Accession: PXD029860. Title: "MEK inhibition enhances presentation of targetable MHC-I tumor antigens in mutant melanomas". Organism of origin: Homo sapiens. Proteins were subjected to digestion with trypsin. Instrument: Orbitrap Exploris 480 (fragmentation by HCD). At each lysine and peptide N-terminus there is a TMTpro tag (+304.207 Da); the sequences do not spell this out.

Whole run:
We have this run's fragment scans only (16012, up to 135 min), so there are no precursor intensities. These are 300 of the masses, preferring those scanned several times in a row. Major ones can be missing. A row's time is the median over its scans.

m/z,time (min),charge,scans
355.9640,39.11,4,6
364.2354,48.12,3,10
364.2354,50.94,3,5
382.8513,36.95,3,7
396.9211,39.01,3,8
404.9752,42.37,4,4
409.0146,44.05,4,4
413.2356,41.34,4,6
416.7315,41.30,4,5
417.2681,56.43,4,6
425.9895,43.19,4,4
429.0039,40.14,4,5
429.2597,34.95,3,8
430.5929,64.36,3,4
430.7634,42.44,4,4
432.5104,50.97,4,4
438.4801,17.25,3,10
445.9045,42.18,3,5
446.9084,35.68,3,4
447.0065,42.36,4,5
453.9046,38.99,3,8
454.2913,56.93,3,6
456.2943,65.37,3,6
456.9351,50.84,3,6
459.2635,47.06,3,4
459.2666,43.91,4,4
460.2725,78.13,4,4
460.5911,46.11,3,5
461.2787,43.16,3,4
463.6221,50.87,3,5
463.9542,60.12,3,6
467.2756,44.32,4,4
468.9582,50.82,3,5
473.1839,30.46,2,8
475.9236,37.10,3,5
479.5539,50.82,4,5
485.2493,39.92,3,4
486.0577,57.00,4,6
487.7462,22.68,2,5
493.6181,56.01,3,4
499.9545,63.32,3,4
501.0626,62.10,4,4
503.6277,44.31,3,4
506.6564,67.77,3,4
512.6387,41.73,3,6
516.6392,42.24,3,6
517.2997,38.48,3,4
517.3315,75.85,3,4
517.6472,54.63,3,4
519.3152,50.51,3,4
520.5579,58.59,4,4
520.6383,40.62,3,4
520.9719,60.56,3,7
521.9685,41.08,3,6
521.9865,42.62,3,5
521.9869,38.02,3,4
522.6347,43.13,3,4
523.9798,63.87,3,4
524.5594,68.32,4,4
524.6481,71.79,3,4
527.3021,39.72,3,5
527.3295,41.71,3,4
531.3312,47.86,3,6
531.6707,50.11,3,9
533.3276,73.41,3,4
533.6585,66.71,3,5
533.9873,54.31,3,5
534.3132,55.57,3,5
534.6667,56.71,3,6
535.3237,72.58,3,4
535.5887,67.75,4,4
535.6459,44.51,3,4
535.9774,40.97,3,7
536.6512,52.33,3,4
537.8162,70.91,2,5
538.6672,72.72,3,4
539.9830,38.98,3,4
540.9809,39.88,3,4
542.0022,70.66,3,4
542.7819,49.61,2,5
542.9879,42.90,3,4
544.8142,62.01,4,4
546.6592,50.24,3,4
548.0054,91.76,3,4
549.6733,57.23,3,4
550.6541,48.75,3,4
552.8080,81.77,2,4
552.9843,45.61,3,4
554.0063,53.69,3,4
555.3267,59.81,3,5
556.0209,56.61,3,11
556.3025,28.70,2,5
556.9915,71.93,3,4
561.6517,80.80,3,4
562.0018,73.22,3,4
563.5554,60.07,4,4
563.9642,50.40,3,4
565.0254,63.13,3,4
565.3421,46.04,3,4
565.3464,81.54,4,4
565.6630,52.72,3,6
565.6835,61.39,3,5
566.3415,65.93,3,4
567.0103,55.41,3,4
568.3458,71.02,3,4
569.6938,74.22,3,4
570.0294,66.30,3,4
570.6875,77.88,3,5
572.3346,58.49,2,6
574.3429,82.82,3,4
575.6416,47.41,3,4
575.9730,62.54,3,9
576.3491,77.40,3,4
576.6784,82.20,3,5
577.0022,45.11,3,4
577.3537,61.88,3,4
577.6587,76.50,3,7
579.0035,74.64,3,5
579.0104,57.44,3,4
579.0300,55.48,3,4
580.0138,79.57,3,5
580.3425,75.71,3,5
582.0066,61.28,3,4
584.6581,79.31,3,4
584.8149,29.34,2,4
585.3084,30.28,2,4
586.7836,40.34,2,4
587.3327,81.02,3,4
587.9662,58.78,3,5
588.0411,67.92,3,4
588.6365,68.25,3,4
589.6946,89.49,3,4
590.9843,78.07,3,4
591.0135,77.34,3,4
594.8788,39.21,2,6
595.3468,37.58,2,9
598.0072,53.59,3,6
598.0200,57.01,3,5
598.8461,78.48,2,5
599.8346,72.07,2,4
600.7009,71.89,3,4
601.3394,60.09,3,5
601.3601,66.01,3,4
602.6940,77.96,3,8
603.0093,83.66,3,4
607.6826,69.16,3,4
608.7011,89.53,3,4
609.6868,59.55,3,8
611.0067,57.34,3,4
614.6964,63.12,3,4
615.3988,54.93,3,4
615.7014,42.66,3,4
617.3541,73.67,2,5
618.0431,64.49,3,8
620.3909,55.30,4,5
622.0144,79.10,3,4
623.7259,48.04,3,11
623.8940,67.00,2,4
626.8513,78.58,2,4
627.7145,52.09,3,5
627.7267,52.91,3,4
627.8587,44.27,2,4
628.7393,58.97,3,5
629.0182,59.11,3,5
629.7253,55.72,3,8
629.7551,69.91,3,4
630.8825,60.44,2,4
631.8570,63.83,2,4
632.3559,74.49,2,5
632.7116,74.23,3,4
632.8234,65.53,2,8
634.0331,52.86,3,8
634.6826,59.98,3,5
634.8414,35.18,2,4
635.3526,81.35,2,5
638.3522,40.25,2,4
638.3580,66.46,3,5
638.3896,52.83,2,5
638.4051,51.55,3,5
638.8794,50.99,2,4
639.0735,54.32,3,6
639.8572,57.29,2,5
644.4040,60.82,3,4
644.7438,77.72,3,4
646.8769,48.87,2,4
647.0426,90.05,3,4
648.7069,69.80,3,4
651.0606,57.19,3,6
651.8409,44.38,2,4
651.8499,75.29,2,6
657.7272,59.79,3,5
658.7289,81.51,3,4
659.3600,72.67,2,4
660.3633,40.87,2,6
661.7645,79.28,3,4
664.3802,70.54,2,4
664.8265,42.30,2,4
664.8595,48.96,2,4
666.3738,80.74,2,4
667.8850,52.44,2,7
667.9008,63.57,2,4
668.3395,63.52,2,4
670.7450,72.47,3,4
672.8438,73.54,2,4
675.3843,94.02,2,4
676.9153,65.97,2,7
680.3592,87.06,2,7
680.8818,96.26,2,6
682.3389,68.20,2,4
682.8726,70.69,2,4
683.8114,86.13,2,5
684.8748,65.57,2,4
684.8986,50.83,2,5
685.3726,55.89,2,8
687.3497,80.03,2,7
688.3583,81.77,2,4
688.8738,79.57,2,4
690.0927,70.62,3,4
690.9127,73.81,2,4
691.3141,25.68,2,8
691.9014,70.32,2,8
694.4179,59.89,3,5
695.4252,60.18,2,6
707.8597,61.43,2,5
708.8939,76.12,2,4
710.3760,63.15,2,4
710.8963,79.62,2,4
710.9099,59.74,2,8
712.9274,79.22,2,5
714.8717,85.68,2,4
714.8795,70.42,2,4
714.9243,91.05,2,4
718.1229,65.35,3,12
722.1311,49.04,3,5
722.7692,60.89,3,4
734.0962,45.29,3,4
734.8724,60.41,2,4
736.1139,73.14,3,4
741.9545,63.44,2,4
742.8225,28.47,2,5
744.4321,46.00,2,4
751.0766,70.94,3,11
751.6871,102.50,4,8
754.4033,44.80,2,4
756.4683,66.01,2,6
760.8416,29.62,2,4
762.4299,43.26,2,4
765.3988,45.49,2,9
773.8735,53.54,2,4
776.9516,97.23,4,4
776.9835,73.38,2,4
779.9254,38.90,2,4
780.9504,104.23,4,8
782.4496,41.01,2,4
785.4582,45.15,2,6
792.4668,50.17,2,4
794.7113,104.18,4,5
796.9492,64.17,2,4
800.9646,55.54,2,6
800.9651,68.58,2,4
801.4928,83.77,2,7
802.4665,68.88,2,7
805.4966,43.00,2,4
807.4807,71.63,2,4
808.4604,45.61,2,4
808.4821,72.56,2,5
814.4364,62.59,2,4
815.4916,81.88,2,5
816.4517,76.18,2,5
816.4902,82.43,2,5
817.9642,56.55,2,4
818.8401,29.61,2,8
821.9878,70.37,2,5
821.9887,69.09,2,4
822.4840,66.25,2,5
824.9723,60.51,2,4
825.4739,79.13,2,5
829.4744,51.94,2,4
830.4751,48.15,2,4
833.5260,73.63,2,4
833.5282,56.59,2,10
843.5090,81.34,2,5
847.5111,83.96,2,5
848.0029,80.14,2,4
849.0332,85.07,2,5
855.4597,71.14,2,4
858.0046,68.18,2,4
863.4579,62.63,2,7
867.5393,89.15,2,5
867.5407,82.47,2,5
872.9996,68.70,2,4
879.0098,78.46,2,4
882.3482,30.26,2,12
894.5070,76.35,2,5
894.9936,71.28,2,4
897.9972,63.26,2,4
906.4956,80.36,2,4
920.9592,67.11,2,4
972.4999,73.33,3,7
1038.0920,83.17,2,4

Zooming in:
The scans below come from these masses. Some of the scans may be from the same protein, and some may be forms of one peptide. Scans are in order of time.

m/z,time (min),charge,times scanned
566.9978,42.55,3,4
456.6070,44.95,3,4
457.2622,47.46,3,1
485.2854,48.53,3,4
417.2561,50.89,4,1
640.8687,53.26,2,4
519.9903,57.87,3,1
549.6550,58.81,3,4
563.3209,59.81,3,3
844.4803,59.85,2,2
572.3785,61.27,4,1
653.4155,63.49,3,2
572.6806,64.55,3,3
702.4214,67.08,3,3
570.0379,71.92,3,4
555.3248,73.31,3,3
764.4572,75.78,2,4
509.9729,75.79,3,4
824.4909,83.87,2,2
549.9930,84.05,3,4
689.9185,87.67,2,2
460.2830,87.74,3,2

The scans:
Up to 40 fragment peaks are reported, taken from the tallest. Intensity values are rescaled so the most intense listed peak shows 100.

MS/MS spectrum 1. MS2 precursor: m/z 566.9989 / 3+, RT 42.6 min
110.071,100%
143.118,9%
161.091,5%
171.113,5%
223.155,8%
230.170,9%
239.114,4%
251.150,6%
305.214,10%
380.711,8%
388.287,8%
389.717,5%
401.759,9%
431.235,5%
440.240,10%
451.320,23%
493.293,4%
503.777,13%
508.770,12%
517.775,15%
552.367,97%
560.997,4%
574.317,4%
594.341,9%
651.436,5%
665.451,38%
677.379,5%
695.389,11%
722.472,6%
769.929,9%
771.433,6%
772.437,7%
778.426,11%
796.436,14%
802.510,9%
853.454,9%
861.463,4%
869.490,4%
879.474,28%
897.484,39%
Fragment matches: 451.320: y1, 552.367: y2, 493.293: b2, 677.379: b4, 594.341: y8-H2O²⁺, 305.214: cleaved tag
Likeliest peptide: STPSESPRTK picked at isotope +1
Chance of being right: 0.50

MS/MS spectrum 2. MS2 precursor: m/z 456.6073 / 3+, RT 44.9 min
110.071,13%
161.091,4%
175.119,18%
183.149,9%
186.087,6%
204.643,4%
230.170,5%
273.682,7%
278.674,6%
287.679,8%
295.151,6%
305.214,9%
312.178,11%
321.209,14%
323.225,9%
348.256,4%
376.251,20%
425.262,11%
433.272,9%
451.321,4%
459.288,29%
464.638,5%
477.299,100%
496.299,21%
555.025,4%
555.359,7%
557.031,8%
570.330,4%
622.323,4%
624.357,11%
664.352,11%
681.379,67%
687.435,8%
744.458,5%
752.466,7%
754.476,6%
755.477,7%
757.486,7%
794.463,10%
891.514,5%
Fragment matches: 175.119: y1, 312.178: y2, 425.262: y3, 496.299: y4, 624.357: y5, 681.379: y6, 794.463: y7, 891.514: y8, 376.251: b1, 477.299: b2, 687.435: b4, 744.458: b5, 295.151: y2-NH3, 664.352: y6-NH3, 459.288: b2-H2O, 348.256: a1, 186.087: internal-GQ, 110.071: imm H, 305.214: cleaved tag
Likeliest peptide: ATPIGQAIHR
Chance of being right: 0.99

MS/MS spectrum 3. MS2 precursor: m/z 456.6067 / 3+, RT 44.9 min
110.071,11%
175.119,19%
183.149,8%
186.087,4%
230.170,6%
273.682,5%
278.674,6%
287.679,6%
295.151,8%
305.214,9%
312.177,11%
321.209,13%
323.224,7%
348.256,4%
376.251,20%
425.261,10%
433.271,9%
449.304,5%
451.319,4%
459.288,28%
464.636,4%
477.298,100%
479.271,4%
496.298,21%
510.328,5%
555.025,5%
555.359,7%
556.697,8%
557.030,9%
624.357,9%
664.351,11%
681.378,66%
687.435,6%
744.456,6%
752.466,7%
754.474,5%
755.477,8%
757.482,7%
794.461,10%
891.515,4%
The same precursor as scan 2 and at about the same time. Recurring here: scan 2's y1, y2, y3, y4, y5, y6, y7 and y8.
Fragment matches: 175.119: y1, 312.177: y2, 425.261: y3, 496.298: y4, 624.357: y5, 681.378: y6, 794.461: y7, 891.515: y8, 376.251: b1, 477.298: b2, 687.435: b4, 744.456: b5, 295.151: y2-NH3, 479.271: y4-NH3, 664.351: y6-NH3, 459.288: b2-H2O, 348.256: a1, 449.304: a2, 186.087: internal-GQ, 110.071: imm H, 305.214: cleaved tag
Likeliest peptide: ATPIGQAIHR
Chance of being right: 0.99

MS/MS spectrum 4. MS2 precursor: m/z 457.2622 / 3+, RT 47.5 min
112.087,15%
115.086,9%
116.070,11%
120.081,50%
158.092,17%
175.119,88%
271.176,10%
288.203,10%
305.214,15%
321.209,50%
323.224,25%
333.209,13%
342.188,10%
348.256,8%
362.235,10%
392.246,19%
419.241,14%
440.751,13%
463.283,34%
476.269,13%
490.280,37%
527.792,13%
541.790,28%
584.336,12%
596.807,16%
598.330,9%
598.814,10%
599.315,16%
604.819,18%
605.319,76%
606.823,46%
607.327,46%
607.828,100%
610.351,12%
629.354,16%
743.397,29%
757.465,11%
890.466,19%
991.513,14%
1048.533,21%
Fragment matches: 175.119: y1, 288.203: y2, 419.241: y3, 490.280: y4, 362.235: b1, 463.283: b2, 610.351: b3, 440.751: b5²⁺, 476.269: b6²⁺, 541.790: b7²⁺, 598.330: b8²⁺, 158.092: y1-NH3, 271.176: y2-NH3, 629.354: y5-NH3, 743.397: y6-NH3, 890.466: y7-NH3, 991.513: y8-NH3, 342.188: internal-NRA, 112.087: imm R-NH3, 120.081: imm F, 305.214: cleaved tag
Likeliest peptide: GTFNRAMLR
Chance of being right: 0.99

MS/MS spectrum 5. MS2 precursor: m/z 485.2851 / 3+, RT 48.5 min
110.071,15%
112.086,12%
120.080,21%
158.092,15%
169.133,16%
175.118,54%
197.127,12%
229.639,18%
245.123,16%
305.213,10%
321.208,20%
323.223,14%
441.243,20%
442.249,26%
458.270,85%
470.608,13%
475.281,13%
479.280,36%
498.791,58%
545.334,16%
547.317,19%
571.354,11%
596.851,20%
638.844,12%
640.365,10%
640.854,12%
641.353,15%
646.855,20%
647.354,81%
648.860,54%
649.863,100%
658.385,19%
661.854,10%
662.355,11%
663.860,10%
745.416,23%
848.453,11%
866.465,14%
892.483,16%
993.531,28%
Fragment matches: 175.118: y1, 458.270: y4, 229.639: y4²⁺, 571.354: y5, 658.385: y6, 745.416: y7, 892.483: y8, 993.531: y9, 442.249: b5²⁺, 498.791: b6²⁺, 547.317: b7²⁺, 596.851: b8²⁺, 640.365: b9²⁺, 158.092: y1-NH3, 245.123: y2-NH3, 441.243: y4-NH3, 641.353: y6-NH3, 545.334: b2-NH3, 866.465: b5-NH3, 479.280: precursor-H2O³⁺, 169.133: internal-PV-CO, 197.127: internal-PV, 112.086: imm R-NH3, 120.080: imm F, 305.213: cleaved tag
Likeliest peptide: RTFSSIPVSR
Chance of being right: 0.99

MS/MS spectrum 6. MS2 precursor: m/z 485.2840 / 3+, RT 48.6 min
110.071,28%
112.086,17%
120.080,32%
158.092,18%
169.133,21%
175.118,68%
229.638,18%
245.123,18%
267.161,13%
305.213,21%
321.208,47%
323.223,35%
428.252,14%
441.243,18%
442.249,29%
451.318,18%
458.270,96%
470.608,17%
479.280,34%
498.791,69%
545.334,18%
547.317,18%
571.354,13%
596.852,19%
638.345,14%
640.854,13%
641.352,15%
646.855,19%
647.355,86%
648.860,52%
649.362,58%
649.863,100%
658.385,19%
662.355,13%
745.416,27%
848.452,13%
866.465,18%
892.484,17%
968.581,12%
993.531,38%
Same precursor as scan 5 and at about the same time. The peaks in common include that scan's y1, y4, y4²⁺, y5, y6, y7, y8 and y9.
Fragment matches: 175.118: y1, 458.270: y4, 229.638: y4²⁺, 571.354: y5, 658.385: y6, 745.416: y7, 892.484: y8, 993.531: y9, 442.249: b5²⁺, 498.791: b6²⁺, 547.317: b7²⁺, 596.852: b8²⁺, 158.092: y1-NH3, 245.123: y2-NH3, 441.243: y4-NH3, 641.352: y6-NH3, 545.334: b2-NH3, 866.465: b5-NH3, 479.280: precursor-H2O³⁺, 112.086: imm R-NH3, 120.080: imm F, 305.213: cleaved tag
Likeliest peptide: RTFSSIPVSR
Chance of being right: 0.99

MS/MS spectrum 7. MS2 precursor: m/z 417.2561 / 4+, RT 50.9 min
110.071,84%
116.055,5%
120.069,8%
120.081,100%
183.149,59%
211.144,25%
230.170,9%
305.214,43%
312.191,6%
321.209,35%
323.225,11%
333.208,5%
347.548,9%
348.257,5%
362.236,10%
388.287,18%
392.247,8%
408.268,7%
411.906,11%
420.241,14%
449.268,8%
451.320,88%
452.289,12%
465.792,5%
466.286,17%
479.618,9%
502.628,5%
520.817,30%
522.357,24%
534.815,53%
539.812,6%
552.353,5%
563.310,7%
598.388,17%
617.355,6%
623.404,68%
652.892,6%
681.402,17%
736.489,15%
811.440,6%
Fragment matches: 451.320: y1, 598.388: y2, 552.353: y6²⁺, 652.892: y8²⁺, 362.236: b1, 449.268: b2, 563.310: b3, 466.286: b6²⁺, 534.815: b7²⁺, 110.071: imm H, 120.081: imm F, 305.214: cleaved tag
Likeliest peptide: GSNLRVHFK
Chance of being right: 0.99

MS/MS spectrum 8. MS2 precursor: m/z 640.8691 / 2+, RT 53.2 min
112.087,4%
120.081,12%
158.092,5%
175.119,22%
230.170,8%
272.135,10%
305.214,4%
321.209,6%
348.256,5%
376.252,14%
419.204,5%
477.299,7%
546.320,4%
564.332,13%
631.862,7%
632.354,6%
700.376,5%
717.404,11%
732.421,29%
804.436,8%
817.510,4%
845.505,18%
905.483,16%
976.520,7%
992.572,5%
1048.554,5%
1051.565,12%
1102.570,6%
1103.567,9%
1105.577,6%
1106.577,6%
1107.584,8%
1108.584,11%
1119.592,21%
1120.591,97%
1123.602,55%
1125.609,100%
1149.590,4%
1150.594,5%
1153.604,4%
Fragment matches: 175.119: y1, 717.404: y6, 804.436: y7, 905.483: y8, 376.252: b1, 477.299: b2, 564.332: b3, 732.421: b5, 845.505: b6, 992.572: b7, 158.092: y1-NH3, 272.135: y2-NH3, 419.204: y3-NH3, 700.376: y6-NH3, 546.320: b3-H2O, 348.256: a1, 817.510: a6, 631.862: precursor-H2O²⁺, 632.354: precursor-NH3²⁺, 112.087: imm R-NH3, 120.081: imm F, 305.214: cleaved tag
Likeliest peptide: ATSPALFNR
Chance of being right: 0.99

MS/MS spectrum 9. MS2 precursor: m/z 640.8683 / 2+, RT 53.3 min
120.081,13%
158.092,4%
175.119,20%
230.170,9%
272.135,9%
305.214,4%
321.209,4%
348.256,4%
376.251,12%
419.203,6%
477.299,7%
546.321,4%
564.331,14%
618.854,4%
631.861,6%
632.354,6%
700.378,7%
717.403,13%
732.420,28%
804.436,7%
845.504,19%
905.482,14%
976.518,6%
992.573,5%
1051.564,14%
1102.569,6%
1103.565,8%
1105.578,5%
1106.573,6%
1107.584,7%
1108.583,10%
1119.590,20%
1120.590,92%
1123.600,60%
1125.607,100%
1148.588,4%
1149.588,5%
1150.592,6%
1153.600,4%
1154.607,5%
The same precursor as scan 8 and at about the same time. Shared peaks include scan 8's b3, b5, b6, b7, y1, y6, y7 and y8.
Fragment matches: 175.119: y1, 717.403: y6, 804.436: y7, 905.482: y8, 376.251: b1, 477.299: b2, 564.331: b3, 732.420: b5, 845.504: b6, 992.573: b7, 158.092: y1-NH3, 272.135: y2-NH3, 419.203: y3-NH3, 700.378: y6-NH3, 546.321: b3-H2O, 348.256: a1, 631.861: precursor-H2O²⁺, 632.354: precursor-NH3²⁺, 120.081: imm F, 305.214: cleaved tag
Likeliest peptide: ATSPALFNR
Chance of being right: 0.99

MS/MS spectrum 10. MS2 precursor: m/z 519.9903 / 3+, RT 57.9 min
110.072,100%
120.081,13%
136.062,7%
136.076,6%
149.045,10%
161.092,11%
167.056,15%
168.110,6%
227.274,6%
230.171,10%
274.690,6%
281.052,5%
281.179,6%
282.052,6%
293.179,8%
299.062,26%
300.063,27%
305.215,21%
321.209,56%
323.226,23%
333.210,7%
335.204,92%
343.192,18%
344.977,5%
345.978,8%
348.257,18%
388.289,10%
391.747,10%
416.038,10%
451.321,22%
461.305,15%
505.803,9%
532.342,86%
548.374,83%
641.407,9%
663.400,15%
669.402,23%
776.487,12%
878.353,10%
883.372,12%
Fragment matches: 451.321: y1, 548.374: y2, 274.690: y2²⁺, 663.400: y3, 776.487: y4, 461.305: b2, 532.342: b3, 669.402: b4, 335.204: b4²⁺, 391.747: b5²⁺, 505.803: b7²⁺, 641.407: a4, 110.072: imm H, 305.215: cleaved tag
Likeliest peptide: GVAHIIDPK
Chance of being right: 0.99

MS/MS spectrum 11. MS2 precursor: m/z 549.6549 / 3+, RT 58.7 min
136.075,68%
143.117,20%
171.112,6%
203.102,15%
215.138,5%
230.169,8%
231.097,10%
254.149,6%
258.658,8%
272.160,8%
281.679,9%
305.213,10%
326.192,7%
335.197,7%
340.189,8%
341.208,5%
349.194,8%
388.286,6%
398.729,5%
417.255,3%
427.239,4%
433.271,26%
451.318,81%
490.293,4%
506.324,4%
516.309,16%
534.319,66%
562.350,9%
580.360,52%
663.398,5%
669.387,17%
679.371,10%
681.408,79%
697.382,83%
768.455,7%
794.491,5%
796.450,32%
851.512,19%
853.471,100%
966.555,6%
Fragment matches: 451.318: y1, 580.360: y2, 681.408: y3, 341.208: y3²⁺, 794.491: y4, 851.512: y5, 433.271: b1, 534.319: b2, 697.382: b3, 796.450: b4, 853.471: b5, 966.555: b6, 562.350: y2-H2O, 281.679: y2-H2O²⁺, 663.398: y3-H2O, 417.255: y5-H2O²⁺, 516.309: b2-H2O, 679.371: b3-H2O, 506.324: a2, 669.387: a3, 768.455: a4, 143.117: internal-GI-CO, 171.112: internal-GI, 203.102: internal-TE-CO, 215.138: internal-IT, 231.097: internal-TE, 254.149: internal-GIT-H2O, 272.160: internal-GIT, 136.075: imm Y, 305.213: cleaved tag
Likeliest peptide: QTYVGITEK
Chance of being right: 0.99

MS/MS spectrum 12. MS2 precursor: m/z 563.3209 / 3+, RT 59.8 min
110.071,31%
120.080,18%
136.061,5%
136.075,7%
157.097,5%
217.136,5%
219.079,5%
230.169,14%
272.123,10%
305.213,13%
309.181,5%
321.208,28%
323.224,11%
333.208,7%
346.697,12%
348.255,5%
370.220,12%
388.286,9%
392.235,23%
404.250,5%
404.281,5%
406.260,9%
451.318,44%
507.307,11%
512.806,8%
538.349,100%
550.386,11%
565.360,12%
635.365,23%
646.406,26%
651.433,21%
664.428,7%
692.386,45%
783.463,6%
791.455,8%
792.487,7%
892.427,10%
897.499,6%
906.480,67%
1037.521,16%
Fragment matches: 451.318: y1, 538.349: y2, 651.433: y3, 897.499: y5, 406.260: b1, 507.307: b2, 635.365: b3, 692.386: b4, 791.455: b5, 906.480: b6, 1037.521: b7, 157.097: internal-GV, 272.123: internal-GVD, 305.213: cleaved tag
Likeliest peptide: TTQGVDMISK
Chance of being right: 0.99

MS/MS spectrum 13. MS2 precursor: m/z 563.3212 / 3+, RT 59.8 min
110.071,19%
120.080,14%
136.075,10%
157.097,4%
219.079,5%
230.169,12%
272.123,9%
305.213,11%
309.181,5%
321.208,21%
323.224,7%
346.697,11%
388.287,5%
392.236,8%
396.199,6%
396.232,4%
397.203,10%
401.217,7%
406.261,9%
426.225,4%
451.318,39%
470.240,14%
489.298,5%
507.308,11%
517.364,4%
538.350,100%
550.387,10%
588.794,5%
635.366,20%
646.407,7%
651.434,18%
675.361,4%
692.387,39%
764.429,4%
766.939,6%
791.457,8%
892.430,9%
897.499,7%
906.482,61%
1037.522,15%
Same precursor as scan 12 and at about the same time. The peaks in common include that scan's b4, b5, b6, b7, y1, y2, y3 and y5.
Fragment matches: 451.318: y1, 538.350: y2, 651.434: y3, 897.499: y5, 406.261: b1, 507.308: b2, 635.366: b3, 692.387: b4, 791.457: b5, 906.482: b6, 1037.522: b7, 489.298: b2-H2O, 675.361: b4-NH3, 157.097: internal-GV, 272.123: internal-GVD, 305.213: cleaved tag
Likeliest peptide: TTQGVDMISK
Chance of being right: 0.99

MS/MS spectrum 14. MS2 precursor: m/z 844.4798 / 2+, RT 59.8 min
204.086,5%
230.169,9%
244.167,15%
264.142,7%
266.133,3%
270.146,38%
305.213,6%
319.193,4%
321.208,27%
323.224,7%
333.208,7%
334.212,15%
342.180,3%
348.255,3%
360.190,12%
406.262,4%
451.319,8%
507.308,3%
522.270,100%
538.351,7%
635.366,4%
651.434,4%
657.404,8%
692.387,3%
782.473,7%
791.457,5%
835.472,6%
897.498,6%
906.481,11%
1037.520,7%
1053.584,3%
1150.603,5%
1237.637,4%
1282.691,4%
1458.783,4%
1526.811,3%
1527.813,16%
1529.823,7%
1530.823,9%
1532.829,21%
The same neutral mass as scan 13, in a different charge state and at about the same time. The peaks in common include that scan's b4, b5, b6, b7, y1, y2, y3 and y5.
Fragment matches: 451.319: y1, 538.351: y2, 651.434: y3, 782.473: y4, 897.498: y5, 1053.584: y7, 1282.691: y9, 406.262: b1, 507.308: b2, 635.366: b3, 692.387: b4, 791.457: b5, 906.481: b6, 1037.520: b7, 1150.603: b8, 1237.637: b9, 835.472: precursor-H2O²⁺, 305.213: cleaved tag
Likeliest peptide: TTQGVDMISK
Chance of being right: 0.99

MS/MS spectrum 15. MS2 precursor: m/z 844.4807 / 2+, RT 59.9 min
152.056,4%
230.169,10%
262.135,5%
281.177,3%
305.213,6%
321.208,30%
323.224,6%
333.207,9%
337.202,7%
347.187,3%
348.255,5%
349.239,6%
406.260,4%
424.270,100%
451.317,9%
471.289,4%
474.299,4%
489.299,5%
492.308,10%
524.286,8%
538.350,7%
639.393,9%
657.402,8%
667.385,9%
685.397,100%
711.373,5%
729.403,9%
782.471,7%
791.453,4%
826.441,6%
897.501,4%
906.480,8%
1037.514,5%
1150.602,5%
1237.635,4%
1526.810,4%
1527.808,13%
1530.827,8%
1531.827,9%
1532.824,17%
The same precursor as scan 14 and at about the same time. The peaks in common include that scan's b6, b7, b8, b9, y1, y2, y4 and y5.
Fragment matches: 451.317: y1, 538.350: y2, 782.471: y4, 897.501: y5, 406.260: b1, 791.453: b5, 906.480: b6, 1037.514: b7, 1150.602: b8, 1237.635: b9, 489.299: b2-H2O, 305.213: cleaved tag
Likeliest peptide: TTQGVDMISK
Chance of being right: 0.90

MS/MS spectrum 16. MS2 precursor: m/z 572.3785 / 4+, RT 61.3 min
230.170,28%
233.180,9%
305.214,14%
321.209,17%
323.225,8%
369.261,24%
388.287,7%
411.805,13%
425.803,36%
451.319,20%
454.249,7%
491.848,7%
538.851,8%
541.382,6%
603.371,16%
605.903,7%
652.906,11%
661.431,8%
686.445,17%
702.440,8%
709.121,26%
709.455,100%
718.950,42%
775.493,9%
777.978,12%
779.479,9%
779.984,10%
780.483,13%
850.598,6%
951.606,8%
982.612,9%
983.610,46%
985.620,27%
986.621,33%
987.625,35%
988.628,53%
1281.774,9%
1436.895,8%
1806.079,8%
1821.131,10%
Fragment matches: 451.319: y1, 491.848: y3²⁺, 541.382: y4²⁺, 605.903: y5²⁺, 1436.895: y7, 718.950: y7²⁺, 775.493: y8²⁺, 369.261: b1²⁺, 850.598: b2, 425.803: b2²⁺, 538.851: b4²⁺, 603.371: b5²⁺, 652.906: b6²⁺, 702.440: b7²⁺, 305.214: cleaved tag
Likeliest peptide: KLPEEVVKK
Chance of being right: 0.99

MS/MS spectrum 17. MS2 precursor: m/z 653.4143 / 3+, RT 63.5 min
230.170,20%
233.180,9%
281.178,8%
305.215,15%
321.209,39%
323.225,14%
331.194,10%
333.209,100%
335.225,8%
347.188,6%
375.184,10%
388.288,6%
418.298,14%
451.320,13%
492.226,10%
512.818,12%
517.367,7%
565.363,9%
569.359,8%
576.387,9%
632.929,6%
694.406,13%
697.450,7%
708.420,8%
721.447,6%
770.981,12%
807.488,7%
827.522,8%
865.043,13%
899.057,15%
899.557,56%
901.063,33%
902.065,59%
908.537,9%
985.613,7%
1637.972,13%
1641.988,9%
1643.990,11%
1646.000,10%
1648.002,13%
Fragment matches: 451.320: y1, 565.363: y2, 694.406: y3, 807.488: y4, 908.537: y5, 721.447: y7²⁺, 770.981: y8²⁺, 418.298: b1, 517.367: b2, 576.387: b5²⁺, 632.929: b6²⁺, 697.450: b7²⁺, 305.215: cleaved tag
Likeliest peptide: IVTKTIENK
Chance of being right: 0.90

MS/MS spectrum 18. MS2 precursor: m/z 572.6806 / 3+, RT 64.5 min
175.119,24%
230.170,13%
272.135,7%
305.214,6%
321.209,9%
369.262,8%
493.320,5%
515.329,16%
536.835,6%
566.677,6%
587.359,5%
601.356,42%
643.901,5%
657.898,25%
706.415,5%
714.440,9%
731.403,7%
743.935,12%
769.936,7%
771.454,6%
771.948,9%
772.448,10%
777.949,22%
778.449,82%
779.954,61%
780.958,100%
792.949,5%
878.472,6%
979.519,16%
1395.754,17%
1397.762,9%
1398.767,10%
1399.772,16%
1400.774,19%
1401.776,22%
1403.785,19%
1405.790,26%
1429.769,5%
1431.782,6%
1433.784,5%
Fragment matches: 175.119: y1, 515.329: y4, 731.403: y6, 878.472: y7, 979.519: y8, 369.262: b1²⁺, 493.320: b3²⁺, 536.835: b4²⁺, 601.356: b5²⁺, 657.898: b6²⁺, 714.440: b7²⁺, 272.135: y2-NH3, 566.677: precursor-H2O³⁺, 305.214: cleaved tag
Likeliest peptide: KTFSEILNR
Chance of being right: 0.99

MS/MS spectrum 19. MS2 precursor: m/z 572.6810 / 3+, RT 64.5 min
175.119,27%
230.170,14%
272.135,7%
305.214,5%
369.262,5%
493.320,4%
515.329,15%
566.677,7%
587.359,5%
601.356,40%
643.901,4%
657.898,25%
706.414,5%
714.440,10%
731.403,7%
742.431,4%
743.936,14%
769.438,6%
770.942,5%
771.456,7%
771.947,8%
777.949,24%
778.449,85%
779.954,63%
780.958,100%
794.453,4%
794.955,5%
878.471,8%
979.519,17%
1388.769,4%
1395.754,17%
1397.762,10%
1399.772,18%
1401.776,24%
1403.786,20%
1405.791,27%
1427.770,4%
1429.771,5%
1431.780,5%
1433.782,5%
Same precursor as scan 18 and at about the same time. Recurring here: scan 18's b5²⁺, b6²⁺, b7²⁺, y1, y4, y6, y7 and y8.
Fragment matches: 175.119: y1, 515.329: y4, 731.403: y6, 878.471: y7, 979.519: y8, 369.262: b1²⁺, 493.320: b3²⁺, 601.356: b5²⁺, 657.898: b6²⁺, 714.440: b7²⁺, 771.456: b8²⁺, 272.135: y2-NH3, 566.677: precursor-H2O³⁺, 305.214: cleaved tag
Likeliest peptide: KTFSEILNR
Chance of being right: 0.99

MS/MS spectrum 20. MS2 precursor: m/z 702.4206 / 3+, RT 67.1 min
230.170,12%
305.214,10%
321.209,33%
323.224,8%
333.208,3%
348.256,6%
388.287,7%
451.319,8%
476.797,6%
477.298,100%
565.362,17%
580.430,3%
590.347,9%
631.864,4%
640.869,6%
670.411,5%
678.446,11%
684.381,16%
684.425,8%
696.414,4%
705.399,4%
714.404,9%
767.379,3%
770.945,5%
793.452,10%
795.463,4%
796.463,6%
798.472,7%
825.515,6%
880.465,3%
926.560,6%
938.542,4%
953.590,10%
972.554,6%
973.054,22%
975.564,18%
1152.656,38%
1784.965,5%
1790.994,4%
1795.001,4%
Fragment matches: 451.319: y1, 565.362: y2, 678.446: y3, 825.515: y4, 926.560: y5, 1152.656: y7, 953.590: b3, 477.298: b3²⁺, 590.347: b5²⁺, 640.869: b6²⁺, 714.404: b7²⁺, 770.945: b8²⁺, 631.864: b6-H2O²⁺, 705.399: b7-H2O²⁺, 696.414: precursor-H2O³⁺, 305.214: cleaved tag
Likeliest peptide: KTDPETFLNK
Chance of being right: 0.99

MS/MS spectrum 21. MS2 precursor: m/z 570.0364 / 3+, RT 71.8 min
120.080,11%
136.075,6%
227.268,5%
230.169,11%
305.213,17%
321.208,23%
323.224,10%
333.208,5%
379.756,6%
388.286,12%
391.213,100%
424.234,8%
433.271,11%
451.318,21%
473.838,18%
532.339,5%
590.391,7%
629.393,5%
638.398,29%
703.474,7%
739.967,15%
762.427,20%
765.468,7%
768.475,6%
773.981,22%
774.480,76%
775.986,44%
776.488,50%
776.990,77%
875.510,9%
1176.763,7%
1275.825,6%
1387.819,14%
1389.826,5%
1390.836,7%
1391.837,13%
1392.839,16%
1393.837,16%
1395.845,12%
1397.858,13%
Fragment matches: 451.318: y1, 473.838: y5²⁺, 1176.763: y7, 1275.825: y8, 433.271: b1, 532.339: b2, 762.427: b4, 875.510: b5, 629.393: b8²⁺, 590.391: y2-NH3, 703.474: y3-NH3, 305.213: cleaved tag
Likeliest peptide: QVTELLLRK
Chance of being right: 0.98

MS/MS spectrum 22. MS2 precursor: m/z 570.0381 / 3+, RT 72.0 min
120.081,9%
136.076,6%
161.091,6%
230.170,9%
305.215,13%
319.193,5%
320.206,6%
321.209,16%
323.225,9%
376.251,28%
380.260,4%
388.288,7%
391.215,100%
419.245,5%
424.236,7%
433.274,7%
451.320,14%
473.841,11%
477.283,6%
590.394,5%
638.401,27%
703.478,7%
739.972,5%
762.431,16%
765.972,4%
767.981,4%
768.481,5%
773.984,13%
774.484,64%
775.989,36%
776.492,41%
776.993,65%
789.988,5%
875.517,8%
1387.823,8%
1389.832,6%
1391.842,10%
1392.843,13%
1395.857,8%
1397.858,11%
The same precursor as scan 21 and at about the same time. Shared peaks include that scan's b1, b4, b5, y1 and y5²⁺.
Fragment matches: 451.320: y1, 473.841: y5²⁺, 433.274: b1, 762.431: b4, 875.517: b5, 590.394: y2-NH3, 703.478: y3-NH3, 305.215: cleaved tag
Likeliest peptide: QVTELLLRK
Chance of being right: 0.90

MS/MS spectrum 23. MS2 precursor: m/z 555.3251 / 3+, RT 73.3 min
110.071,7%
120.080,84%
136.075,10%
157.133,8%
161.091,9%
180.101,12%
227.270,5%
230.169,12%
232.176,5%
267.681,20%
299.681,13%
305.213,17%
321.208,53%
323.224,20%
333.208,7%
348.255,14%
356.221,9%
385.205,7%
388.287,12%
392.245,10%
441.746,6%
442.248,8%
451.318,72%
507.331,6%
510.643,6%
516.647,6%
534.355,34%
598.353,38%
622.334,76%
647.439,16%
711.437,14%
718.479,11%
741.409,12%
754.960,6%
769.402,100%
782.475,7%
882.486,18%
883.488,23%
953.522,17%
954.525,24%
Fragment matches: 451.318: y1, 598.353: y2, 299.681: y2²⁺, 711.437: y3, 356.221: y3²⁺, 782.475: y4, 392.245: b1, 622.334: b3, 769.402: b4, 882.486: b5, 953.522: b6, 534.355: y2-CH4SO, 267.681: y2-CH4SO²⁺, 647.439: y3-CH4SO, 718.479: y4-CH4SO, 741.409: a4, 120.080: imm F, 305.213: cleaved tag
Likeliest peptide: STEFLALM(ox)K
Chance of being right: 0.99

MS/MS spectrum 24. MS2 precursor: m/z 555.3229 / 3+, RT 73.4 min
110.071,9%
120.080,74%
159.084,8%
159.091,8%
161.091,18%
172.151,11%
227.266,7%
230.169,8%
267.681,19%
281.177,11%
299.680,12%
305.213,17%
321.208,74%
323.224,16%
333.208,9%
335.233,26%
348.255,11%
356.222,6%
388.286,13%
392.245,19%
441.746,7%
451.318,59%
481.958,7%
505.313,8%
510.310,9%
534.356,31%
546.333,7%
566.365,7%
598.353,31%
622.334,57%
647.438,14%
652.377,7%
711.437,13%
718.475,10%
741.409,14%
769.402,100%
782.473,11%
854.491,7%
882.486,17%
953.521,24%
Same precursor as scan 23 and at about the same time. The peaks in common include scan 23's b5, b6, y1, y2, y2²⁺, y3, y3²⁺ and y4.
Fragment matches: 451.318: y1, 598.353: y2, 299.680: y2²⁺, 711.437: y3, 356.222: y3²⁺, 782.473: y4, 392.245: b1, 622.334: b3, 769.402: b4, 882.486: b5, 953.521: b6, 534.356: y2-CH4SO, 267.681: y2-CH4SO²⁺, 647.438: y3-CH4SO, 718.475: y4-CH4SO, 741.409: a4, 854.491: a5, 120.080: imm F, 305.213: cleaved tag
Likeliest peptide: STEFLALM(ox)K
Chance of being right: 0.99

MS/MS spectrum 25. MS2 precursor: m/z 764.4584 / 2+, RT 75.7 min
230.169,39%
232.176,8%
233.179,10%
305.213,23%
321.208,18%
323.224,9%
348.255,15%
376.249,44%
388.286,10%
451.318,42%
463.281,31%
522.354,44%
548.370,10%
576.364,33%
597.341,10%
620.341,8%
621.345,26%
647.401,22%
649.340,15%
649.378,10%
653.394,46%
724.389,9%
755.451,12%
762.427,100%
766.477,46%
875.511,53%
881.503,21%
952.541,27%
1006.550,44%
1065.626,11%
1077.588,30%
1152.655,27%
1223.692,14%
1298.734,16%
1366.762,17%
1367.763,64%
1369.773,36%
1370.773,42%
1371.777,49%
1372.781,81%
Fragment matches: 451.318: y1, 522.354: y2, 653.394: y3, 766.477: y4, 881.503: y5, 952.541: y6, 1065.626: y7, 1152.655: y8, 376.249: b1, 463.281: b2, 576.364: b3, 647.401: b4, 762.427: b5, 875.511: b6, 1006.550: b7, 1077.588: b8, 348.255: a1, 548.370: a3, 755.451: precursor-H2O²⁺, 305.213: cleaved tag
Likeliest peptide: ASLADIMAK
Chance of being right: 0.99

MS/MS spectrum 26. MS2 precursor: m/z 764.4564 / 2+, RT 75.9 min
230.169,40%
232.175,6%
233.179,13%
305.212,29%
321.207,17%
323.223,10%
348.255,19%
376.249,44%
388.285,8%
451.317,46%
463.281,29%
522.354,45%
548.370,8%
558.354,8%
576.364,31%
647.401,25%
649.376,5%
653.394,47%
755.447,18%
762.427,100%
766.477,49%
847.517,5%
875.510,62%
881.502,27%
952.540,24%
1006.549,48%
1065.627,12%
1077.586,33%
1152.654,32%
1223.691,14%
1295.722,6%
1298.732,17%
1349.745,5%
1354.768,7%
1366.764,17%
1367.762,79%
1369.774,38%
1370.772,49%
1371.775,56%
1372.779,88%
Same precursor as scan 25 and at about the same time. The peaks in common include scan 25's y1, y2, y3, y4, y5, y6, y7 and y8.
Fragment matches: 451.317: y1, 522.354: y2, 653.394: y3, 766.477: y4, 881.502: y5, 952.540: y6, 1065.627: y7, 1152.654: y8, 376.249: b1, 463.281: b2, 576.364: b3, 647.401: b4, 762.427: b5, 875.510: b6, 1006.549: b7, 1077.586: b8, 558.354: b3-H2O, 348.255: a1, 548.370: a3, 847.517: a6, 755.447: precursor-H2O²⁺, 305.212: cleaved tag
Likeliest peptide: ASLADIMAK
Chance of being right: 0.99

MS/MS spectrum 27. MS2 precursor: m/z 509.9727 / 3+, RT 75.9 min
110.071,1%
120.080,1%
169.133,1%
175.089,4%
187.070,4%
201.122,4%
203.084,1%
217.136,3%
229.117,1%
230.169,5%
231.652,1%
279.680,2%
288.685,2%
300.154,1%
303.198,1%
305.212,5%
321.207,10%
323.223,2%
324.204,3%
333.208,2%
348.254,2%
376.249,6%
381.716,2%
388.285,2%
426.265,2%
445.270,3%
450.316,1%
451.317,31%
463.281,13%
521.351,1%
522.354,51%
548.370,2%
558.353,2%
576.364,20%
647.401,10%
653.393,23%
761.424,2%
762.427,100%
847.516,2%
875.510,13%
Same neutral mass as scan 26, in a different charge state and at about the same time. Shared peaks include scan 26's b2, b3, b4, b5, b6, y1, y2 and y3.
Fragment matches: 451.317: y1, 522.354: y2, 653.393: y3, 376.249: b1, 463.281: b2, 576.364: b3, 647.401: b4, 762.427: b5, 875.510: b6, 445.270: b2-H2O, 558.353: b3-H2O, 348.254: a1, 548.370: a3, 847.516: a6, 175.089: internal-MA-CO, 187.070: internal-AD, 201.122: internal-SL, 203.084: internal-MA, 229.117: internal-DI, 300.154: internal-LAD, 305.212: cleaved tag
Likeliest peptide: ASLADIMAK
Chance of being right: 0.99

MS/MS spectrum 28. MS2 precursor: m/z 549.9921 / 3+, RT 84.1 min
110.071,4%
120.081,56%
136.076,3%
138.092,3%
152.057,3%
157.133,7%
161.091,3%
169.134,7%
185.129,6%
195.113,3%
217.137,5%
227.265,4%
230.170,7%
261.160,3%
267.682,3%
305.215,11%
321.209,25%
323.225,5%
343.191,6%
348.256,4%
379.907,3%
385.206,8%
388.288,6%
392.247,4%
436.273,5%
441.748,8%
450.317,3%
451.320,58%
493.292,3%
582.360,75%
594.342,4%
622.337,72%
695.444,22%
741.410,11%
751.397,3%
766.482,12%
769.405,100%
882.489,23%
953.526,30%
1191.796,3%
Relative to scan 24, the neutral mass is about 15.99 Da lighter. Shared peaks include scan 24's b1, b3, b4, b5, b6 and y1. Moved by the same mass: scan 24's y2 to 582.360, y3 to 695.444, y4 to 766.482.
Fragment matches: 451.320: y1, 582.360: y2, 695.444: y3, 766.482: y4, 392.247: b1, 493.292: b2, 622.337: b3, 769.405: b4, 882.489: b5, 953.526: b6, 751.397: b4-H2O, 594.342: a3, 741.410: a4, 157.133: internal-LA-CO, 185.129: internal-LA, 261.160: internal-FL, 120.081: imm F, 305.215: cleaved tag
Likeliest peptide: STEFLALMK
Chance of being right: 0.99

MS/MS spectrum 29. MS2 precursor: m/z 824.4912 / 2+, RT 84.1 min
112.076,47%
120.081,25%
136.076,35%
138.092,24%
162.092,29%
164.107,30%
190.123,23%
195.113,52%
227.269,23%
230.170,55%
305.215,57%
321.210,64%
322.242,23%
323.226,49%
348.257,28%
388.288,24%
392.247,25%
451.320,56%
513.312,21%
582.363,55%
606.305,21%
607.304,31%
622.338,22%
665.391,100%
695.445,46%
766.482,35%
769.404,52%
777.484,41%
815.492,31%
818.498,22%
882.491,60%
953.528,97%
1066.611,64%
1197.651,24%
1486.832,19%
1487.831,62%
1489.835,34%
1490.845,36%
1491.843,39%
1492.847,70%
The same neutral mass as scan 28, at another charge and at about the same time. Shared peaks include that scan's b3, b4, b5, b6, y1, y2, y3 and y4.
Fragment matches: 451.320: y1, 582.363: y2, 695.445: y3, 766.482: y4, 392.247: b1, 622.338: b3, 769.404: b4, 882.491: b5, 953.528: b6, 1066.611: b7, 1197.651: b8, 120.081: imm F, 305.215: cleaved tag
Likeliest peptide: STEFLALMK
Chance of being right: 0.90

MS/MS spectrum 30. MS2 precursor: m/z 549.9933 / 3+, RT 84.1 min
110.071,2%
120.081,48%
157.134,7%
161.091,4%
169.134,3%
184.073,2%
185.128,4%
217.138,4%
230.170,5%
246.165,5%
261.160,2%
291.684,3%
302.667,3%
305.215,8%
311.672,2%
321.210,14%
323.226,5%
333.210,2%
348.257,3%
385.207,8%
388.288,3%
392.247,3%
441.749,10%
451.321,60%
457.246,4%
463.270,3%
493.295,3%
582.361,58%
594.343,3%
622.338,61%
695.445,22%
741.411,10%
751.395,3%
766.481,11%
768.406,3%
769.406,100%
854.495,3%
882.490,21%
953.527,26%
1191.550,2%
Same precursor as scan 28 and at about the same time. The peaks in common include that scan's b3, b4, b5, b6, y1, y2, y3 and y4.
Fragment matches: 451.321: y1, 582.361: y2, 291.684: y2²⁺, 695.445: y3, 766.481: y4, 392.247: b1, 493.295: b2, 622.338: b3, 769.406: b4, 882.490: b5, 953.527: b6, 751.395: b4-H2O, 594.343: a3, 741.411: a4, 854.495: a5, 157.134: internal-LA-CO, 185.128: internal-LA, 261.160: internal-FL, 120.081: imm F, 305.215: cleaved tag
Likeliest peptide: STEFLALMK
Chance of being right: 0.99

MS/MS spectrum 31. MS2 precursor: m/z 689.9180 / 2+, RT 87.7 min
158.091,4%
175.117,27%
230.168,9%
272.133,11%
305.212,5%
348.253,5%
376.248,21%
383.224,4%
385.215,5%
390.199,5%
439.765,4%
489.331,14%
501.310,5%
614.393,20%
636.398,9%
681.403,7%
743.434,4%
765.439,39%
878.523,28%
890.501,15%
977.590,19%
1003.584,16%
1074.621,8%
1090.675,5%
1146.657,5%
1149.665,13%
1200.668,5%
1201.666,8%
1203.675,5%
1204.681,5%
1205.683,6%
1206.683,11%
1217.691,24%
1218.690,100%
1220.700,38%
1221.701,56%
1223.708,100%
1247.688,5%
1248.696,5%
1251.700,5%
Fragment matches: 175.117: y1, 501.310: y4, 614.393: y5, 743.434: y6, 890.501: y7, 1003.584: y8, 376.248: b1, 489.331: b2, 636.398: b3, 765.439: b4, 878.523: b5, 977.590: b6, 1090.675: b7, 158.091: y1-NH3, 272.133: y2-NH3, 385.215: y3-NH3, 348.253: a1, 681.403: precursor-NH3²⁺, 390.199: internal-IFE, 305.212: cleaved tag
Likeliest peptide: AIFEIVLNR
Chance of being right: 0.90

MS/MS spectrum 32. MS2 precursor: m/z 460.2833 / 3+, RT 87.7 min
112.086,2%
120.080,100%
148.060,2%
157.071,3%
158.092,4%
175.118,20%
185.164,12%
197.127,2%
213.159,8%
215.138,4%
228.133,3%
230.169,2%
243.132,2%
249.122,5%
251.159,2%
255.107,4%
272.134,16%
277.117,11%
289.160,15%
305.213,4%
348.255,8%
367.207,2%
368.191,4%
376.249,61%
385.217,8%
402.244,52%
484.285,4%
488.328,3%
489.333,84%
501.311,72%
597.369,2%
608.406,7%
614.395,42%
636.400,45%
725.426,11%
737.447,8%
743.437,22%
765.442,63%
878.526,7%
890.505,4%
Same neutral mass as scan 31, in a different charge state and at about the same time. Shared peaks include that scan's b3, b4, b5, y1, y4, y5, y6 and y7.
Fragment matches: 175.118: y1, 289.160: y2, 402.244: y3, 501.311: y4, 251.159: y4²⁺, 614.395: y5, 743.437: y6, 890.505: y7, 376.249: b1, 489.333: b2, 636.400: b3, 765.442: b4, 878.526: b5, 158.092: y1-NH3, 272.134: y2-NH3, 385.217: y3-NH3, 484.285: y4-NH3, 597.369: y5-NH3, 725.426: y6-H2O, 348.255: a1, 608.406: a3, 737.447: a4, 185.164: internal-IV-CO, 213.159: internal-IV, 215.138: internal-EI-CO, 228.133: internal-LN, 243.132: internal-EI, 249.122: internal-FE-CO, 277.117: internal-FE, 112.086: imm R-NH3, 120.080: imm F, 305.213: cleaved tag
Likeliest peptide: AIFEIVLNR
Chance of being right: 0.99

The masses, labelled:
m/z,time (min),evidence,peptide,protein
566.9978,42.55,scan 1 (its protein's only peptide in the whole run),STPSESPRTK picked at isotope +1 (uncertain),"EFCAB7, if the peptide is right (rests on one peptide)"
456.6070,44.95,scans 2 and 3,ATPIGQAIHR,DYNC1H1
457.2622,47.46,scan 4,GTFNRAMLR,DYNC1H1
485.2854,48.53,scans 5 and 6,RTFSSIPVSR,DYNC1H1
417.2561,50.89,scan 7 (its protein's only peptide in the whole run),GSNLRVHFK,RPL17 (rests on one peptide)
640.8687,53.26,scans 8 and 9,ATSPALFNR,DYNC1H1
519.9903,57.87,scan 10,GVAHIIDPK,DYNC1H1
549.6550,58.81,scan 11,QTYVGITEK,SNRNP200
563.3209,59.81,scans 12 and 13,TTQGVDMISK,DYNC1H1
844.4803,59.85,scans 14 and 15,TTQGVDMISK,DYNC1H1
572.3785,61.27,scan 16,KLPEEVVKK,SNRNP200
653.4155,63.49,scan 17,IVTKTIENK,SNRNP200
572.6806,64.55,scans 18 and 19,KTFSEILNR,DYNC1H1
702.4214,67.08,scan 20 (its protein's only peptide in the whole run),KTDPETFLNK,EFCAB7 (rests on one peptide)
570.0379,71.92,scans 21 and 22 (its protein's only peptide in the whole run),QVTELLLRK,TNKS (rests on one peptide)
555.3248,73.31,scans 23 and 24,STEFLALM(ox)K,DYNC1H1
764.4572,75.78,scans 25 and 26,ASLADIMAK,RPL24
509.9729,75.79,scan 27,ASLADIMAK,RPL24
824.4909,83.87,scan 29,STEFLALMK,DYNC1H1
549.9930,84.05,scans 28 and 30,STEFLALMK,DYNC1H1
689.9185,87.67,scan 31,AIFEIVLNR,SNRNP200
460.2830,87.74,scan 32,AIFEIVLNR,SNRNP200

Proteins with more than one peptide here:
- Scans 2, 3, 4, 5, 6, 8, 9, 10, 12, 13, 14, 15, 18, 19, 23, 24, 28, 29 and 30: 8 peptides of Cytoplasmic dynein 1 heavy chain 1 (DYNC1H1, Q14204). These scans cover residues 872-880, 1572-1580, 2249-2257, 2749-2757, 3080-3088, 3980-3989, 4159-4168 and 4333-4342 of its 4646 residues.
- Scans 11, 16, 17, 31 and 32: 4 peptides of U5 small nuclear ribonucleoprotein 200 kDa helicase (SNRNP200, O75643). These scans cover residues 687-695, 1094-1102, 1134-1142 and 1740-1748 of its 2136 residues.